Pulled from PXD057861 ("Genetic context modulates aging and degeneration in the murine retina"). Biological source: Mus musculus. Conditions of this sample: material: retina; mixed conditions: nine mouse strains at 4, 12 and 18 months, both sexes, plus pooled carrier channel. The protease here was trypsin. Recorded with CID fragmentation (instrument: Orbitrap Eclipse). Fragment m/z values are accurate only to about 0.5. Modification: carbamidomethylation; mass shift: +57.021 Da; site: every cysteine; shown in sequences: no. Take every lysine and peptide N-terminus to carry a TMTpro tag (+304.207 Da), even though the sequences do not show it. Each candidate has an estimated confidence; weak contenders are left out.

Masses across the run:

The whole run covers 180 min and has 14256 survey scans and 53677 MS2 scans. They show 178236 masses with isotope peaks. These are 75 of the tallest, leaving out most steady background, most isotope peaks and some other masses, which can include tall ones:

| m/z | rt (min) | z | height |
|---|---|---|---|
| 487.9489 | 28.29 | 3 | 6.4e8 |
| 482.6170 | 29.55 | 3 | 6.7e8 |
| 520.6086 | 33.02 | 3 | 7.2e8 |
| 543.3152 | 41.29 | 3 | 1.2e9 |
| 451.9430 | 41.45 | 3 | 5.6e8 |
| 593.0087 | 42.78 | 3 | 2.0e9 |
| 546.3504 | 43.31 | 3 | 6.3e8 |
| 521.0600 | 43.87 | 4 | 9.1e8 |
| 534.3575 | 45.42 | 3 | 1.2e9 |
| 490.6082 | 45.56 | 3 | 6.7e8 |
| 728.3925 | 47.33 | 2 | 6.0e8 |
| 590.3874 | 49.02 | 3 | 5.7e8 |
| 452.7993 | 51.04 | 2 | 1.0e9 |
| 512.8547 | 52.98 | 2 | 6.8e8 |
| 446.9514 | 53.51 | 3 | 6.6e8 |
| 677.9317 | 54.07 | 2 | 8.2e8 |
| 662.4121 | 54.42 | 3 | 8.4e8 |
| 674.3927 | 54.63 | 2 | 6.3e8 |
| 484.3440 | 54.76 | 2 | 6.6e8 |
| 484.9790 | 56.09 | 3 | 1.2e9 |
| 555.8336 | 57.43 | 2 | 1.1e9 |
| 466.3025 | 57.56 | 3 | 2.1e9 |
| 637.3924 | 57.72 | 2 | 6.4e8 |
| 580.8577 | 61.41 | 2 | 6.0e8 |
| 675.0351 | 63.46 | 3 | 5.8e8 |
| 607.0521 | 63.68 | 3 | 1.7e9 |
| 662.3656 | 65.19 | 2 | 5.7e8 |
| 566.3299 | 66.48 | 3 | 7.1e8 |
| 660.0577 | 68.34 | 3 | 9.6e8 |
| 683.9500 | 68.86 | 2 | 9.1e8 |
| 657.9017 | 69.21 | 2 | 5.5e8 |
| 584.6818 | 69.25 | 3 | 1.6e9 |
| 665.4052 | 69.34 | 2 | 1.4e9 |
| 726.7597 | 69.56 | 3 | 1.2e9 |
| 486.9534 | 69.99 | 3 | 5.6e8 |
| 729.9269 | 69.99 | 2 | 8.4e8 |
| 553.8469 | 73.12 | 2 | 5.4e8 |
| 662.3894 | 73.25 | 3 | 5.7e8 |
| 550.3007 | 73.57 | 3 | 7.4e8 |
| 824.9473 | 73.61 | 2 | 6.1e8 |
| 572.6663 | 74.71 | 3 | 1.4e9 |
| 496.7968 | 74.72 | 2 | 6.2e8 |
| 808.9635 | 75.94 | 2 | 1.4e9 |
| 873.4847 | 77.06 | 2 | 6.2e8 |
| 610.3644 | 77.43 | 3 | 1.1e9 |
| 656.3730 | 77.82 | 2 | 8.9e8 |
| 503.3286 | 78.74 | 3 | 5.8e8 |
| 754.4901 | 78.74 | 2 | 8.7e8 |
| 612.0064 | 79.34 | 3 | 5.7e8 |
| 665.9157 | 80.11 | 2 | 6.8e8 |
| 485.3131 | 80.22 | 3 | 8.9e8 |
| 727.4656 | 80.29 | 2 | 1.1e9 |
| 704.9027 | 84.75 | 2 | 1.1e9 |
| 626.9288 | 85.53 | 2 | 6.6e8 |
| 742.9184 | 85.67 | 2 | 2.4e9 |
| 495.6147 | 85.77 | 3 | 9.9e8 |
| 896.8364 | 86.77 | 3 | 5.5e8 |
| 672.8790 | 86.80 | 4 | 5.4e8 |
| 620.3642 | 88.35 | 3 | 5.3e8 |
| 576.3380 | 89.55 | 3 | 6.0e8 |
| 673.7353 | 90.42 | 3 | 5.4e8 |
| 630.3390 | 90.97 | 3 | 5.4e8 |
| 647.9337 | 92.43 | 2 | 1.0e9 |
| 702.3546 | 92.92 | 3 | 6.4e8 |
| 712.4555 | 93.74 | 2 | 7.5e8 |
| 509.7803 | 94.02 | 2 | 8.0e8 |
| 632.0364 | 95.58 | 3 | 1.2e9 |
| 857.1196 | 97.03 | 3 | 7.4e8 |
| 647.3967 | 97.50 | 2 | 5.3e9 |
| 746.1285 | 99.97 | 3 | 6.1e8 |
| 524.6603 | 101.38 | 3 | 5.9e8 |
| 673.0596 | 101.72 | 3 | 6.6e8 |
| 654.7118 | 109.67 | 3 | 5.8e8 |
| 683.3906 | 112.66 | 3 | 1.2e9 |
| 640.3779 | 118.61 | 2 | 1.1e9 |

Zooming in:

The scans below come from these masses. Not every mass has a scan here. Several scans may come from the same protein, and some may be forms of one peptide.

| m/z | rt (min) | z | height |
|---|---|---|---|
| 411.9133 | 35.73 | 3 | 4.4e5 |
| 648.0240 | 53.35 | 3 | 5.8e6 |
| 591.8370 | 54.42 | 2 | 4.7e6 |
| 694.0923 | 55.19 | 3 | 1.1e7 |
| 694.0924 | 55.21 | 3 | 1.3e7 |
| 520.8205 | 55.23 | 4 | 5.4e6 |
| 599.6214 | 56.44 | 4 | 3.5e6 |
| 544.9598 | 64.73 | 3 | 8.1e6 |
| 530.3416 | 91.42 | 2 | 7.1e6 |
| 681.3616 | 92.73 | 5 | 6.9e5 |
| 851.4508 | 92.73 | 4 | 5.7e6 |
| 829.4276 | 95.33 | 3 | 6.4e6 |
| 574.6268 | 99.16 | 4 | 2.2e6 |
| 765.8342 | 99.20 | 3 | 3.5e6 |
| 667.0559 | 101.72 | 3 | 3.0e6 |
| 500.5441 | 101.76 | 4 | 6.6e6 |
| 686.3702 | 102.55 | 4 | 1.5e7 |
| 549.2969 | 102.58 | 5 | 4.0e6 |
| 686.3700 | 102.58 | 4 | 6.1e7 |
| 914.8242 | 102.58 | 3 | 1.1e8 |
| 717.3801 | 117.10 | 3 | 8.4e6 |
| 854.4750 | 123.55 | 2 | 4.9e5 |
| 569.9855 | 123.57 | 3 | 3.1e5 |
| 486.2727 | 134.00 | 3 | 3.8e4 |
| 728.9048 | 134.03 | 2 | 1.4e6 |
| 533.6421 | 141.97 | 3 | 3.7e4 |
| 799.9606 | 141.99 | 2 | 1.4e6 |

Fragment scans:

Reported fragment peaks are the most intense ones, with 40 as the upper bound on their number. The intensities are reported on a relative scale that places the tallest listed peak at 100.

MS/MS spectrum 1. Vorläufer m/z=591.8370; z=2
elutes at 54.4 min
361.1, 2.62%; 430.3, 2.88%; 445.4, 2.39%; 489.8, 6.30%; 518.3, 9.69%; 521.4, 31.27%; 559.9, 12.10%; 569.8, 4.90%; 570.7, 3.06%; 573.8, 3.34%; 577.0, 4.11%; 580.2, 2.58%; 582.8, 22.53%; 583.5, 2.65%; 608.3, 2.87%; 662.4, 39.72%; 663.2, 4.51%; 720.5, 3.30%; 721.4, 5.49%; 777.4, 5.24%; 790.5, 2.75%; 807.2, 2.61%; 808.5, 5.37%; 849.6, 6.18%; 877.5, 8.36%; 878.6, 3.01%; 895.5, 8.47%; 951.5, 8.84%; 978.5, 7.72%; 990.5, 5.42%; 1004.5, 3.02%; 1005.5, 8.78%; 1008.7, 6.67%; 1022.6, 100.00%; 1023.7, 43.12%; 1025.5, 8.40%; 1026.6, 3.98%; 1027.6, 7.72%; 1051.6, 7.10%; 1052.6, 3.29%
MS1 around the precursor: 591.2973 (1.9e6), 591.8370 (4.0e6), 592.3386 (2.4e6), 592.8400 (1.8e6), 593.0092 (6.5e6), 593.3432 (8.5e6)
Candidate: TDSLSSLR (almost certain)
Protein: Beta-crystallin B2 (Crybb2, P62696)
Fragment annotation: 662.4 y6, 777.4 y7, 521.4 b2, 608.3 b3, 721.4 b4, 808.5 b5, 895.5 b6, 1008.7 b7, 790.5 b5-H2O, 877.5 b6-H2O, 990.5 b7-H2O, 582.8 parent-H2O^2+, 663.2 y6 isotope, 878.6 b6-H2O isotope

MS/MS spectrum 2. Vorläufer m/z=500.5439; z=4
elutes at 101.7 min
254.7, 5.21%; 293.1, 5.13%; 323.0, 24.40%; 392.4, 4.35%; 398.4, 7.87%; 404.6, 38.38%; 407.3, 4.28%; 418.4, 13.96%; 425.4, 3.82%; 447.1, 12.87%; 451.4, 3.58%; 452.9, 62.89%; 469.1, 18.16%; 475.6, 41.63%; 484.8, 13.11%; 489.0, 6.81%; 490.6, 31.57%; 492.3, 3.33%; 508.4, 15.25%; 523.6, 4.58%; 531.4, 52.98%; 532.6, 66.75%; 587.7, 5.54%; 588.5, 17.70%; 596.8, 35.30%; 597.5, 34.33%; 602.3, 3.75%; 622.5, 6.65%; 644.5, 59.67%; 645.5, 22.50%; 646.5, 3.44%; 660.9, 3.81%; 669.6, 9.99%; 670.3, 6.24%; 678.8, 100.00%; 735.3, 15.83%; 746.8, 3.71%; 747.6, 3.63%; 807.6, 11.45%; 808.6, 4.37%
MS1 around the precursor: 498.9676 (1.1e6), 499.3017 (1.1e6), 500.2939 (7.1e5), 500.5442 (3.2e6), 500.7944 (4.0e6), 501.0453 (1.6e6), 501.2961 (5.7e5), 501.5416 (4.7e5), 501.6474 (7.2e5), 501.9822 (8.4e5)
Candidate: IILYENPNFT(-h2o)GK (about even) or IILYE(-h2o)NPNFTGK (less likely)
These differ only in where the modification sits.
Protein: Beta-crystallin B2 (Crybb2, P62696), if the peptide is right
Fragment annotation (top candidate): 451.4 y1, 508.4 y2, 475.6 y6^2+, 532.6 y7^2+, 596.8 y8^2+, 678.8 y9^2+, 735.3 y10^2+, 418.4 b1, 531.4 b2, 644.5 b3, 323.0 b3^2+, 807.6 b4, 469.1 b5^2+, 669.6 y9-H2O^2+, 622.5 b8-H2O^2+, 645.5 b3 isotope, 808.6 b4 isotope

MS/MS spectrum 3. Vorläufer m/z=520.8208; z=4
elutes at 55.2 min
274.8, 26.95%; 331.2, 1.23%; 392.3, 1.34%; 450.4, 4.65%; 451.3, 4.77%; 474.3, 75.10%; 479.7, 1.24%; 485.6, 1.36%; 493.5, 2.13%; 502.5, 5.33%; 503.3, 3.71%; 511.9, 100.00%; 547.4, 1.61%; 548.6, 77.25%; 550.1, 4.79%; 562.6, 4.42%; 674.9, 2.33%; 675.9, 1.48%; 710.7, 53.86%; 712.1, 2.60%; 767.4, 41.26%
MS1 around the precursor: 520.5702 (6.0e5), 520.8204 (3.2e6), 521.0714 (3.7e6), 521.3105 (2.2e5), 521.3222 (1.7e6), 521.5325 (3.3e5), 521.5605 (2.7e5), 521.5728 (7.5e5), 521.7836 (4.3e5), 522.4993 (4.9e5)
Candidate: KAEADPQAIPK (almost certain)
Protein: Methyl-CpG-binding protein 2 (Mecp2, Q9Z2D6)
Fragment annotation: 451.3 y1, 548.6 y2, 274.8 y2^2+, 562.6 b5^2+, 674.9 b7^2+, 710.7 b8^2+, 767.4 b9^2+

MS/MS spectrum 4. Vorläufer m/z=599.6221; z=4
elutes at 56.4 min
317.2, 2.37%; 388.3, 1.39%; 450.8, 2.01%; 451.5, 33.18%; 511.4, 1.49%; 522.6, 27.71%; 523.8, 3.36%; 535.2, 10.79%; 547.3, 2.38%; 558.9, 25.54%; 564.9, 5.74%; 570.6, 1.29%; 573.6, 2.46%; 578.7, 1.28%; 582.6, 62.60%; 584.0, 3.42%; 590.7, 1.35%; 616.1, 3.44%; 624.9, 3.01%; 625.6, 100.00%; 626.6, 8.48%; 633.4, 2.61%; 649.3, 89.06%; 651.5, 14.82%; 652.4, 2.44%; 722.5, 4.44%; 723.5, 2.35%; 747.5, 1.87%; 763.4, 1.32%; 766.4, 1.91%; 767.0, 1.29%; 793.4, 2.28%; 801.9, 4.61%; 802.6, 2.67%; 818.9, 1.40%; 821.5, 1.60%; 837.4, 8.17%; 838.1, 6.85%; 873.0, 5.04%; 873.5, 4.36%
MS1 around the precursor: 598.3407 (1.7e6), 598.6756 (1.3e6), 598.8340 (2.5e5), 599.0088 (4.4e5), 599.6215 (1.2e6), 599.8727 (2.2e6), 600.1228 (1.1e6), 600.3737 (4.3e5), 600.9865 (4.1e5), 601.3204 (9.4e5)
Candidate: GRKPGSVVAAAAAEAK (almost certain)
Protein: Methyl-CpG-binding protein 2 (Mecp2, Q9Z2D6)
Fragment annotation: 451.5 y1, 522.6 y2, 651.5 y3, 722.5 y4, 535.2 b11^3+, 837.4 b12^2+, 558.9 b12^3+, 582.6 b13^3+, 625.6 b14^3+, 649.3 b15^3+, 633.4 y3-H2O, 652.4 y3 isotope

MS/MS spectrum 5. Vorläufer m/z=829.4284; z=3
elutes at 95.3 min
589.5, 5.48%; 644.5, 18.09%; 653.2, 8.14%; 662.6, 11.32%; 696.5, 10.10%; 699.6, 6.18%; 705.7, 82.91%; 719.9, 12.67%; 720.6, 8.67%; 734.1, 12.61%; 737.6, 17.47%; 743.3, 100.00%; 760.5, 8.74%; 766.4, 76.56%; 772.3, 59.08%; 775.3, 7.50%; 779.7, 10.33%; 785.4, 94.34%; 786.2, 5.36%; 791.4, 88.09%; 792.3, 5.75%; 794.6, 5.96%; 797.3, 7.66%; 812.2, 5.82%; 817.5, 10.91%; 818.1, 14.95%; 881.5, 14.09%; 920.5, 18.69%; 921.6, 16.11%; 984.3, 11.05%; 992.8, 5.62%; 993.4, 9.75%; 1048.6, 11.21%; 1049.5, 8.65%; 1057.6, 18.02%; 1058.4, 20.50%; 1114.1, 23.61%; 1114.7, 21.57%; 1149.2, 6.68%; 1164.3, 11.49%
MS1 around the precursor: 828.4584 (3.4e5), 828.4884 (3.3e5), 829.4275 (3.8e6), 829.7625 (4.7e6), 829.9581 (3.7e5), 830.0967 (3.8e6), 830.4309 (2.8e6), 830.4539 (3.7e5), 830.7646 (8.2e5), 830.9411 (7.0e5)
Candidate: IIIFEQENFQGHSHELSGP (more likely than not)
Protein: Beta-crystallin B2 (Crybb2, P62696), if the peptide is right
Fragment annotation: 644.5 b3, 993.4 b14^2+, 662.6 b14^3+, 1057.6 b15^2+, 705.7 b15^3+, 1114.1 b16^2+, 743.3 b16^3+, 772.3 b17^3+, 719.9 y13^2+ or b9^2+, 791.4 b18^3+ or b4, 920.5 y9 or b5, 1048.6 b6 or y10

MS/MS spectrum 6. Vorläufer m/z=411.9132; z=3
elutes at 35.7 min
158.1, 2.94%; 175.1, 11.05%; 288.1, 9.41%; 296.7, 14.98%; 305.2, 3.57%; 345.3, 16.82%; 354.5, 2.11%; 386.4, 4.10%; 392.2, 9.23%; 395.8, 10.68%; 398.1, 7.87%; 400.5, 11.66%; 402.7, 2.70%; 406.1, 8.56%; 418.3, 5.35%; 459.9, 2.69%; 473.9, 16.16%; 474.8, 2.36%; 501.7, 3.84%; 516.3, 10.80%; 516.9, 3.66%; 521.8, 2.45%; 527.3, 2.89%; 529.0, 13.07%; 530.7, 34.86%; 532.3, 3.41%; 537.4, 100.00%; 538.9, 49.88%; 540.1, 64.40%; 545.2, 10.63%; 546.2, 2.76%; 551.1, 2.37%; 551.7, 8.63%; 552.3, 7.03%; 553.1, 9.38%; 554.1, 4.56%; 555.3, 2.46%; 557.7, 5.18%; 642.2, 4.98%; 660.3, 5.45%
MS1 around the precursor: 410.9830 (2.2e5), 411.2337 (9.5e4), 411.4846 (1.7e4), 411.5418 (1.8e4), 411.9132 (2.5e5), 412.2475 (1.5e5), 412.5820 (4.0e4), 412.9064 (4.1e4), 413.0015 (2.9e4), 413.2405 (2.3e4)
Candidate: LRDEQLR (highly likely)
Protein: Threonine--tRNA ligase 2, cytoplasmic (Tars3, Q8BLY2)
Fragment annotation: 175.1 y1, 545.2 y4, 660.3 y5, 418.3 b1, 345.3 b3^2+, 473.9 b5^2+, 530.7 b6^2+, 158.1 y1-NH3, 527.3 y4-H2O, 288.1 b2^2+ or y2, 406.1 parent-H2O^3+, 546.2 y4 isotope

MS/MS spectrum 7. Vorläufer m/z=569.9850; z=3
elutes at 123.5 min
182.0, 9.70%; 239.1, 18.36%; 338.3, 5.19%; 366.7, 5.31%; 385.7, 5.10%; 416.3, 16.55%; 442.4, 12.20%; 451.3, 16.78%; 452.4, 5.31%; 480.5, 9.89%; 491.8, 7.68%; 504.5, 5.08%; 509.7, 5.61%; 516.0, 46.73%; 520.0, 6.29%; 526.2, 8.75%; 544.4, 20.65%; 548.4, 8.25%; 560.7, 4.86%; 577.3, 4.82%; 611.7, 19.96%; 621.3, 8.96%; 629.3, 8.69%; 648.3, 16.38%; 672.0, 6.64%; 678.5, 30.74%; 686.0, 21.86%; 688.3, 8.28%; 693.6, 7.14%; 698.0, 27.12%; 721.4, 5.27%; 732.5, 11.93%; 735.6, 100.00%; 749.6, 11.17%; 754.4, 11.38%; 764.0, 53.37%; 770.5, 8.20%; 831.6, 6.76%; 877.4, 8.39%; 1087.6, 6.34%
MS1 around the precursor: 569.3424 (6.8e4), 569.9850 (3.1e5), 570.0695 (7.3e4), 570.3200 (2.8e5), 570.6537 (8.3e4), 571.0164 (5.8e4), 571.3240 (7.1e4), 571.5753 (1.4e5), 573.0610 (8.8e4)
Candidate: AGSVLVQAGPWVGY (almost certain)
Protein: Beta-crystallin B2 (Crybb2, P62696)
Fragment annotation: 182.0 y1, 239.1 y2, 338.3 y3, 621.3 y5, 678.5 y6, 749.6 y7, 877.4 y8, 732.5 b5, 831.6 b6, 480.5 b7^2+, 516.0 b8^2+, 1087.6 b9, 544.4 b9^2+, 686.0 b11^2+, 735.6 b12^2+, 764.0 b13^2+, 416.3 b6^2+ or b2-NH3

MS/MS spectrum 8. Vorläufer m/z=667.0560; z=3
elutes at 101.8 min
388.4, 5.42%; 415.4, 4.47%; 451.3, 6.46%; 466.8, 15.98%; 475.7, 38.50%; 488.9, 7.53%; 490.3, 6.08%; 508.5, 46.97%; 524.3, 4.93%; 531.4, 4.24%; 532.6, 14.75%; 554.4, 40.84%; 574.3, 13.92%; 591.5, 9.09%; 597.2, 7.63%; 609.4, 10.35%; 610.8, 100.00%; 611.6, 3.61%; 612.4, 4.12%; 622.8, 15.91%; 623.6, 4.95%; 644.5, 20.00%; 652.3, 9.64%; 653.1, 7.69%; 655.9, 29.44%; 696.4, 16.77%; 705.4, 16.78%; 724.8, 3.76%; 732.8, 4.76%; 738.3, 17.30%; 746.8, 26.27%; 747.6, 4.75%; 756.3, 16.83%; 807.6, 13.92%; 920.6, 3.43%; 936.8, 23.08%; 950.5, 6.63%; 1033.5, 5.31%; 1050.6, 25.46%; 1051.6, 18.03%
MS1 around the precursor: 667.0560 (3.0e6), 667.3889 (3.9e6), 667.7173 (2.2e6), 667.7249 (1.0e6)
Candidate: unknown

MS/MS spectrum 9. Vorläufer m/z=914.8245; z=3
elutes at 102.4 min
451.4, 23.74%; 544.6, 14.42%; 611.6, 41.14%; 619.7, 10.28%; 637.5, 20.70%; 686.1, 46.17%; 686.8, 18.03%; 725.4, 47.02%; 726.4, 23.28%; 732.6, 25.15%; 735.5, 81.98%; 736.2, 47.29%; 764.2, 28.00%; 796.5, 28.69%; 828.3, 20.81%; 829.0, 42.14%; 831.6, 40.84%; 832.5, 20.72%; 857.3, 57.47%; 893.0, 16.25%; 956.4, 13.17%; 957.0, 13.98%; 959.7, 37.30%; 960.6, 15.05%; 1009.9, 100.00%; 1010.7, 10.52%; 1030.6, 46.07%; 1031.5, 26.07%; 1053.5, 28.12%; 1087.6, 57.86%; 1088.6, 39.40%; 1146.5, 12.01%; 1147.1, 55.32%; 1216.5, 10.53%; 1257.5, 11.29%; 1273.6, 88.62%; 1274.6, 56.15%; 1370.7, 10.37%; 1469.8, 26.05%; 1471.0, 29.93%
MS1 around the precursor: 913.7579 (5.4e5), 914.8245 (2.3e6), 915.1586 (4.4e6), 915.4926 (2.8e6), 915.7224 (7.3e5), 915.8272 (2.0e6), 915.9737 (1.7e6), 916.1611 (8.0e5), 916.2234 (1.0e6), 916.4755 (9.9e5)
Relative to scan 7, this peptide measures about 1034.52 Da heavier. The peaks in common include scan 7's b5, b6, b9, b9^2+, b11^2+, b12^2+ and b13^2+. Shifted by that mass: that scan's y1 to 1216.5 (y7 here), y2 to 1273.6 (y8 here).
Candidate: AGSVLVQAGPWVGYEQANCK (almost certain)
Protein: Beta-crystallin B2 (Crybb2, P62696)
Fragment annotation: 451.4 y1, 611.6 y2, 725.4 y3, 796.5 y4, 1053.5 y6, 1216.5 y7, 1273.6 y8, 637.5 y8^2+, 686.8 y9^2+, 828.3 y11^2+, 857.3 y12^2+, 957.0 y14^2+, 732.6 b5, 831.6 b6, 959.7 b7, 1030.6 b8, 1087.6 b9, 544.6 b9^2+, 1370.7 b11, 686.1 b11^2+, 1469.8 b12, 735.5 b12^2+, 764.2 b13^2+, 1009.9 b17^2+, 726.4 y3 isotope, 832.5 b6 isotope, 960.6 b7 isotope, 1031.5 b8 isotope, 1088.6 b9 isotope, 1274.6 y8 isotope, 1471.0 b12 isotope

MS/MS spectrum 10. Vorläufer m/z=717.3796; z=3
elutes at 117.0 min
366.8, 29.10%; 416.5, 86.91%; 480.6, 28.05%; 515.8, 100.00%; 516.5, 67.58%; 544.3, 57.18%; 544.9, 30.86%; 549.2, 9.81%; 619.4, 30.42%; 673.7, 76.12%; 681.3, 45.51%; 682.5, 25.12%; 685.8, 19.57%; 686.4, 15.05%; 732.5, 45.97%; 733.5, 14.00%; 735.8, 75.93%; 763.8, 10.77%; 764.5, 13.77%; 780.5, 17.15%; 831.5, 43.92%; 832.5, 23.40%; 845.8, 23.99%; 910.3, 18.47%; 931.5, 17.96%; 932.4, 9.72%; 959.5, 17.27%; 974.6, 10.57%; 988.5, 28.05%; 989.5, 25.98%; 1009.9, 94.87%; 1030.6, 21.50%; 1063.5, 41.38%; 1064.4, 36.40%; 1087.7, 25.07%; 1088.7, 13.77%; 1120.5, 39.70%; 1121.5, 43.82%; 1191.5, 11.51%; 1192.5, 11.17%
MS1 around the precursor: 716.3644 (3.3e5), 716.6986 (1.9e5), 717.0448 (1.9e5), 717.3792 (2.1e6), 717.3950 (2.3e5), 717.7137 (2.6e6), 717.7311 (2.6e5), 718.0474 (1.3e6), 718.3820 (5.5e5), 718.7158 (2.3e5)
Compared with scan 7, the neutral mass is about 442.18 Da heavier. Shared peaks include that scan's b5, b6, b9, b9^2+, b11^2+, b12^2+ and b13^2+. Moved by the same mass: scan 7's y2 to 681.3 (y6 here), y3 to 780.5 (y7 here), y5 to 1063.5 (y9 here), y6 to 1120.5 (y10 here), y7 to 1191.5 (y11 here).
Candidate: AGSVLVQAGPWVGYEQAN (highly likely)
Protein: Beta-crystallin B2 (Crybb2, P62696)
Fragment annotation: 681.3 y6, 780.5 y7, 1063.5 y9, 1120.5 y10, 1191.5 y11, 619.4 b4, 732.5 b5, 366.8 b5^2+, 831.5 b6, 959.5 b7, 1030.6 b8, 1087.7 b9, 544.3 b9^2+, 685.8 b11^2+, 735.8 b12^2+, 763.8 b13^2+, 845.8 b14^2+, 910.3 b15^2+, 1009.9 b17^2+, 682.5 y6 isotope, 733.5 b5 isotope, 832.5 b6 isotope, 1088.7 b9 isotope

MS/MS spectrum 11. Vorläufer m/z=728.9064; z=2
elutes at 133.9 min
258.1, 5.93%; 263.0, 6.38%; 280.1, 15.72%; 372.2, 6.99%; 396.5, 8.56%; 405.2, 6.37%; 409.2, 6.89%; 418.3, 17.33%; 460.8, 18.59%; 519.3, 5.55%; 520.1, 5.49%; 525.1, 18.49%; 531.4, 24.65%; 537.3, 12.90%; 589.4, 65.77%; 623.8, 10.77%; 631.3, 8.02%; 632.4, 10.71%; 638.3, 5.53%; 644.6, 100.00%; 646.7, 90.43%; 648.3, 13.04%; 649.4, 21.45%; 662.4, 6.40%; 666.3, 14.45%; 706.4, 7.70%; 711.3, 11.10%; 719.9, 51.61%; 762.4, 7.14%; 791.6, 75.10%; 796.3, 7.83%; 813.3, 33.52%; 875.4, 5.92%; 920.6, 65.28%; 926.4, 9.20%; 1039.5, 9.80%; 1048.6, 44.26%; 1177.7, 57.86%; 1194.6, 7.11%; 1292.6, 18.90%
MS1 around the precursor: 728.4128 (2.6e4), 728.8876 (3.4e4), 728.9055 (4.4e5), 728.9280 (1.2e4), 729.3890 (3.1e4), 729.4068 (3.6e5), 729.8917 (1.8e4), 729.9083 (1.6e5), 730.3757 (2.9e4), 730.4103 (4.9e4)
Candidate: IIIFEQENF (almost certain)
Protein: Beta-crystallin B2 (Crybb2, P62696)
Fragment annotation: 280.1 y2, 409.2 y3, 537.3 y4, 666.3 y5, 813.3 y6, 926.4 y7, 1039.5 y8, 418.3 b1, 531.4 b2, 644.6 b3, 791.6 b4, 920.6 b5, 1048.6 b6, 1177.7 b7, 263.0 y2-NH3, 519.3 y4-H2O, 648.3 y5-H2O, 649.4 y5-NH3, 796.3 y6-NH3, 719.9 parent-H2O^2+

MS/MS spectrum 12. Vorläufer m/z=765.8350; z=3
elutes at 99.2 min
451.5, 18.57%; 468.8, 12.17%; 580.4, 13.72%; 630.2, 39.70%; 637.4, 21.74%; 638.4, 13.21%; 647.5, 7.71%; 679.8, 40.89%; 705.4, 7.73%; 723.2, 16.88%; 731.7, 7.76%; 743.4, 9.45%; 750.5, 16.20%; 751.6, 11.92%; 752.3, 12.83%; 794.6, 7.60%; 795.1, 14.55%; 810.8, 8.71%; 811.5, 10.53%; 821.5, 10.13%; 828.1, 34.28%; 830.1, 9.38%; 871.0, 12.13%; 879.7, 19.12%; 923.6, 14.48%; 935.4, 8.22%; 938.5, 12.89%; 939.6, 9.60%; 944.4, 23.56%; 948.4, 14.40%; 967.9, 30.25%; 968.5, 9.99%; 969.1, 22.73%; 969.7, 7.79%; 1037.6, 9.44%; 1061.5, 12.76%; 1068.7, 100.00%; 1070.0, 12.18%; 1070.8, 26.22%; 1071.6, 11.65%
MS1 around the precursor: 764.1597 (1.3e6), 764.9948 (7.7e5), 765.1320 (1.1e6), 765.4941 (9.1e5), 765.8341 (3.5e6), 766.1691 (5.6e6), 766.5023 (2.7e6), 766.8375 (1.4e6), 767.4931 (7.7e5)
Candidate: VVKPLLVSTLGEK (almost certain)
Protein: Methyl-CpG-binding protein 2 (Mecp2, Q9Z2D6)
Fragment annotation: 451.5 y1, 580.4 y2, 637.4 y3, 750.5 y4, 938.5 y6, 1037.6 y7, 630.2 b6^2+, 679.8 b7^2+, 723.2 b8^2+, 830.1 b10^2+, 939.6 y6 isotope

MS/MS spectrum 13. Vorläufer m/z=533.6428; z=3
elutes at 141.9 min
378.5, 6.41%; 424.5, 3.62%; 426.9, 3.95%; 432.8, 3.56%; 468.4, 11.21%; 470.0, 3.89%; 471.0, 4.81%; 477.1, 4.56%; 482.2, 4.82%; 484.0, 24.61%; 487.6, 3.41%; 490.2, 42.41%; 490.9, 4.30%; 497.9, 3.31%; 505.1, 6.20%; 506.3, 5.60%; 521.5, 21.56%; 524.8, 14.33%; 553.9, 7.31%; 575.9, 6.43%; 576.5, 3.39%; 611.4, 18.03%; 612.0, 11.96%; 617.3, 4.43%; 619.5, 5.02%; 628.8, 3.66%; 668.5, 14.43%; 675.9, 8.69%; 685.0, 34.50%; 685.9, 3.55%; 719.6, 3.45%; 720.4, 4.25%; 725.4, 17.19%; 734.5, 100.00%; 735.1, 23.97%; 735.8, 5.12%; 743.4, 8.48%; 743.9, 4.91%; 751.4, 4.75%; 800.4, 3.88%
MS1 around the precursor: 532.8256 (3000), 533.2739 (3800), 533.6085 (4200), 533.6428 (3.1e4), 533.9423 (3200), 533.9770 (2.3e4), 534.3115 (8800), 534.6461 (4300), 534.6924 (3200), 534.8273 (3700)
Candidate: LYSPSQIGAFVL (highly likely)
Protein: Stress-70 protein, mitochondrial (Hspa9, P38647)
Fragment annotation: 619.5 y6, 668.5 b3, 611.4 b9^2+, 685.0 b10^2+, 734.5 b11^2+, 675.9 b10-H2O^2+, 725.4 b11-H2O^2+

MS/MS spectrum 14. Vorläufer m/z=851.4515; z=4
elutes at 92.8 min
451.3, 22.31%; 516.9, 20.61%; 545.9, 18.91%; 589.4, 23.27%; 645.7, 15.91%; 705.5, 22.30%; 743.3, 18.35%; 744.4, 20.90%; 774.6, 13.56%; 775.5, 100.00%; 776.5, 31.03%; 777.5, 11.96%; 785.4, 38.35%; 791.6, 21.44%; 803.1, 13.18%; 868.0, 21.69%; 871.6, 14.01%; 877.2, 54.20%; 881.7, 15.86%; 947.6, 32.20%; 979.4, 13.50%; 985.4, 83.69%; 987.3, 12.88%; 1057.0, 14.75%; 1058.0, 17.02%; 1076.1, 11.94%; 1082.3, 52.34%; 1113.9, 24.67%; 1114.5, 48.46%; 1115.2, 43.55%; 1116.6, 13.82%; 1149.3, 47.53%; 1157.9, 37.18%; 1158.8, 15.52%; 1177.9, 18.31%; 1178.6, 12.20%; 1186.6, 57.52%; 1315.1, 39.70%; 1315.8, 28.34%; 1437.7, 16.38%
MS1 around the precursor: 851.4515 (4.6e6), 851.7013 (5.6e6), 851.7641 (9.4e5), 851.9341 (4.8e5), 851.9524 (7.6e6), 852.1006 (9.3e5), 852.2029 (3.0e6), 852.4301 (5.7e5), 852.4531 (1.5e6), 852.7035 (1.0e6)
Candidate: IIIFEQENFQGHSHELSGPCPNLK (highly likely)
Protein: Beta-crystallin B2 (Crybb2, P62696)
Fragment annotation: 451.3 y1, 775.5 y4, 516.9 y6^2+, 645.7 y9^2+, 871.6 y20^3+, 791.6 b4, 1058.0 b15^2+, 1114.5 b16^2+, 1157.9 b17^2+, 1315.1 b20^2+, 877.2 b20^3+, 947.6 b22^3+, 776.5 y4 isotope

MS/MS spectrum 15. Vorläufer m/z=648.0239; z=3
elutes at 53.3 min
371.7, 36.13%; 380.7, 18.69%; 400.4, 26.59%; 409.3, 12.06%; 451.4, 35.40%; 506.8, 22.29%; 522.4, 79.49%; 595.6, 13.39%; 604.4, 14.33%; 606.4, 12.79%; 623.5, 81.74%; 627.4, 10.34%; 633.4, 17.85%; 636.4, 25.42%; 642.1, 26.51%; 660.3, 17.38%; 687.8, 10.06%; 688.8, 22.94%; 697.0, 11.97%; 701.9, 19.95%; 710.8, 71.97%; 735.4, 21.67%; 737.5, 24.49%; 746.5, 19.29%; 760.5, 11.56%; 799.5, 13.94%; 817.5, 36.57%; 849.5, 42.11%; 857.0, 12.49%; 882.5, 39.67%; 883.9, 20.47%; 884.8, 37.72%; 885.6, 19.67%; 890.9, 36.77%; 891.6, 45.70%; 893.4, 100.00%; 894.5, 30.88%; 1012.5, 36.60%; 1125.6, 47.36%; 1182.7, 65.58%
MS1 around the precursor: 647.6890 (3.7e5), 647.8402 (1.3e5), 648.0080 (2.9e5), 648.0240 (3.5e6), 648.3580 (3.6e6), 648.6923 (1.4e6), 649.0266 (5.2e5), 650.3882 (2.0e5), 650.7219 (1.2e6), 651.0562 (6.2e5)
Candidate: ETAENYLGHTAK (almost certain)
Protein: Stress-70 protein, mitochondrial (Hspa9, P38647)
Fragment annotation: 451.4 y1, 522.4 y2, 623.5 y3, 760.5 y4, 380.7 y4^2+, 817.5 y5, 409.3 y5^2+, 604.4 y8^2+, 606.4 b3, 735.4 b4, 849.5 b5, 1012.5 b6, 506.8 b6^2+, 1125.6 b7, 1182.7 b8, 710.8 b10^2+, 799.5 y5-H2O, 595.6 y8-H2O^2+, 701.9 b10-H2O^2+, 737.5 b11-H2O^2+, 642.1 parent-H2O^3+

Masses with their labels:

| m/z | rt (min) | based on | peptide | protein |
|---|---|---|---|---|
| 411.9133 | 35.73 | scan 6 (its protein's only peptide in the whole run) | LRDEQLR | Tars3 (rests on one peptide) |
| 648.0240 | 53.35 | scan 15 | ETAENYLGHTAK | Hspa9 |
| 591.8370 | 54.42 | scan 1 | TDSLSSLR | Crybb2 |
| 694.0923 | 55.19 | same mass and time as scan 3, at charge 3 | KAEADPQAIPK | Mecp2 |
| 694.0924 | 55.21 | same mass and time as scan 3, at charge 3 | KAEADPQAIPK | Mecp2 |
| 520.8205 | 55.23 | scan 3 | KAEADPQAIPK | Mecp2 |
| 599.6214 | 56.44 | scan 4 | GRKPGSVVAAAAAEAK | Mecp2 |
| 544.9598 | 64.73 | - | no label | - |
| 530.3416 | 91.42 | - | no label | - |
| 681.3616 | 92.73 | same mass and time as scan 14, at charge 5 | IIIFEQENFQGHSHELSGPCPNLK | Crybb2 |
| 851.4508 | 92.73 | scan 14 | IIIFEQENFQGHSHELSGPCPNLK | Crybb2 |
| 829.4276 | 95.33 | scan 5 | IIIFEQENFQGHSHELSGP (uncertain) | Crybb2, if the peptide is right |
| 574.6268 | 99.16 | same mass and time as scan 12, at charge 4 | VVKPLLVSTLGEK | Mecp2 |
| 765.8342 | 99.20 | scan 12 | VVKPLLVSTLGEK | Mecp2 |
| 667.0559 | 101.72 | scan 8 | no label | - |
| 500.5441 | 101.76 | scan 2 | IILYENPNFT(-h2o)GK (uncertain) | Crybb2, if the peptide is right |
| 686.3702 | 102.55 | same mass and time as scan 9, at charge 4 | AGSVLVQAGPWVGYEQANCK | Crybb2 |
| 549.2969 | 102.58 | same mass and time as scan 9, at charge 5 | AGSVLVQAGPWVGYEQANCK | Crybb2 |
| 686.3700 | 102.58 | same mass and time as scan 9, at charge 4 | AGSVLVQAGPWVGYEQANCK | Crybb2 |
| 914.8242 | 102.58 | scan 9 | AGSVLVQAGPWVGYEQANCK | Crybb2 |
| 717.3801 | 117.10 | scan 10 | AGSVLVQAGPWVGYEQAN | Crybb2 |
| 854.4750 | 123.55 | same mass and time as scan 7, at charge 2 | AGSVLVQAGPWVGY | Crybb2 |
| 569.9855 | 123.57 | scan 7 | AGSVLVQAGPWVGY | Crybb2 |
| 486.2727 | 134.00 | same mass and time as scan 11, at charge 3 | IIIFEQENF | Crybb2 |
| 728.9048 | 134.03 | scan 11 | IIIFEQENF | Crybb2 |
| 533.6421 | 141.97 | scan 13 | LYSPSQIGAFVL | Hspa9 |
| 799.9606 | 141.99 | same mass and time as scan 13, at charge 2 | LYSPSQIGAFVL | Hspa9 |

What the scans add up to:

- Scans 1, 7, 9, 10, 11 and 14: 6 peptides of Beta-crystallin B2 (Crybb2, P62696). These scans cover residues 19-42, 49-68 and 91-98 of its 205 residues. Scans 2 and 5 may belong here too.
- Scans 3, 4 and 12: 3 peptides of Methyl-CpG-binding protein 2 (Mecp2, Q9Z2D6). These scans cover residues 256-266, 269-284 and 319-331 of its 484 residues.
- Scans 13 and 15: 2 peptides of Stress-70 protein, mitochondrial (Hspa9, P38647). These scans cover residues 160-171 and 176-187 of its 679 residues.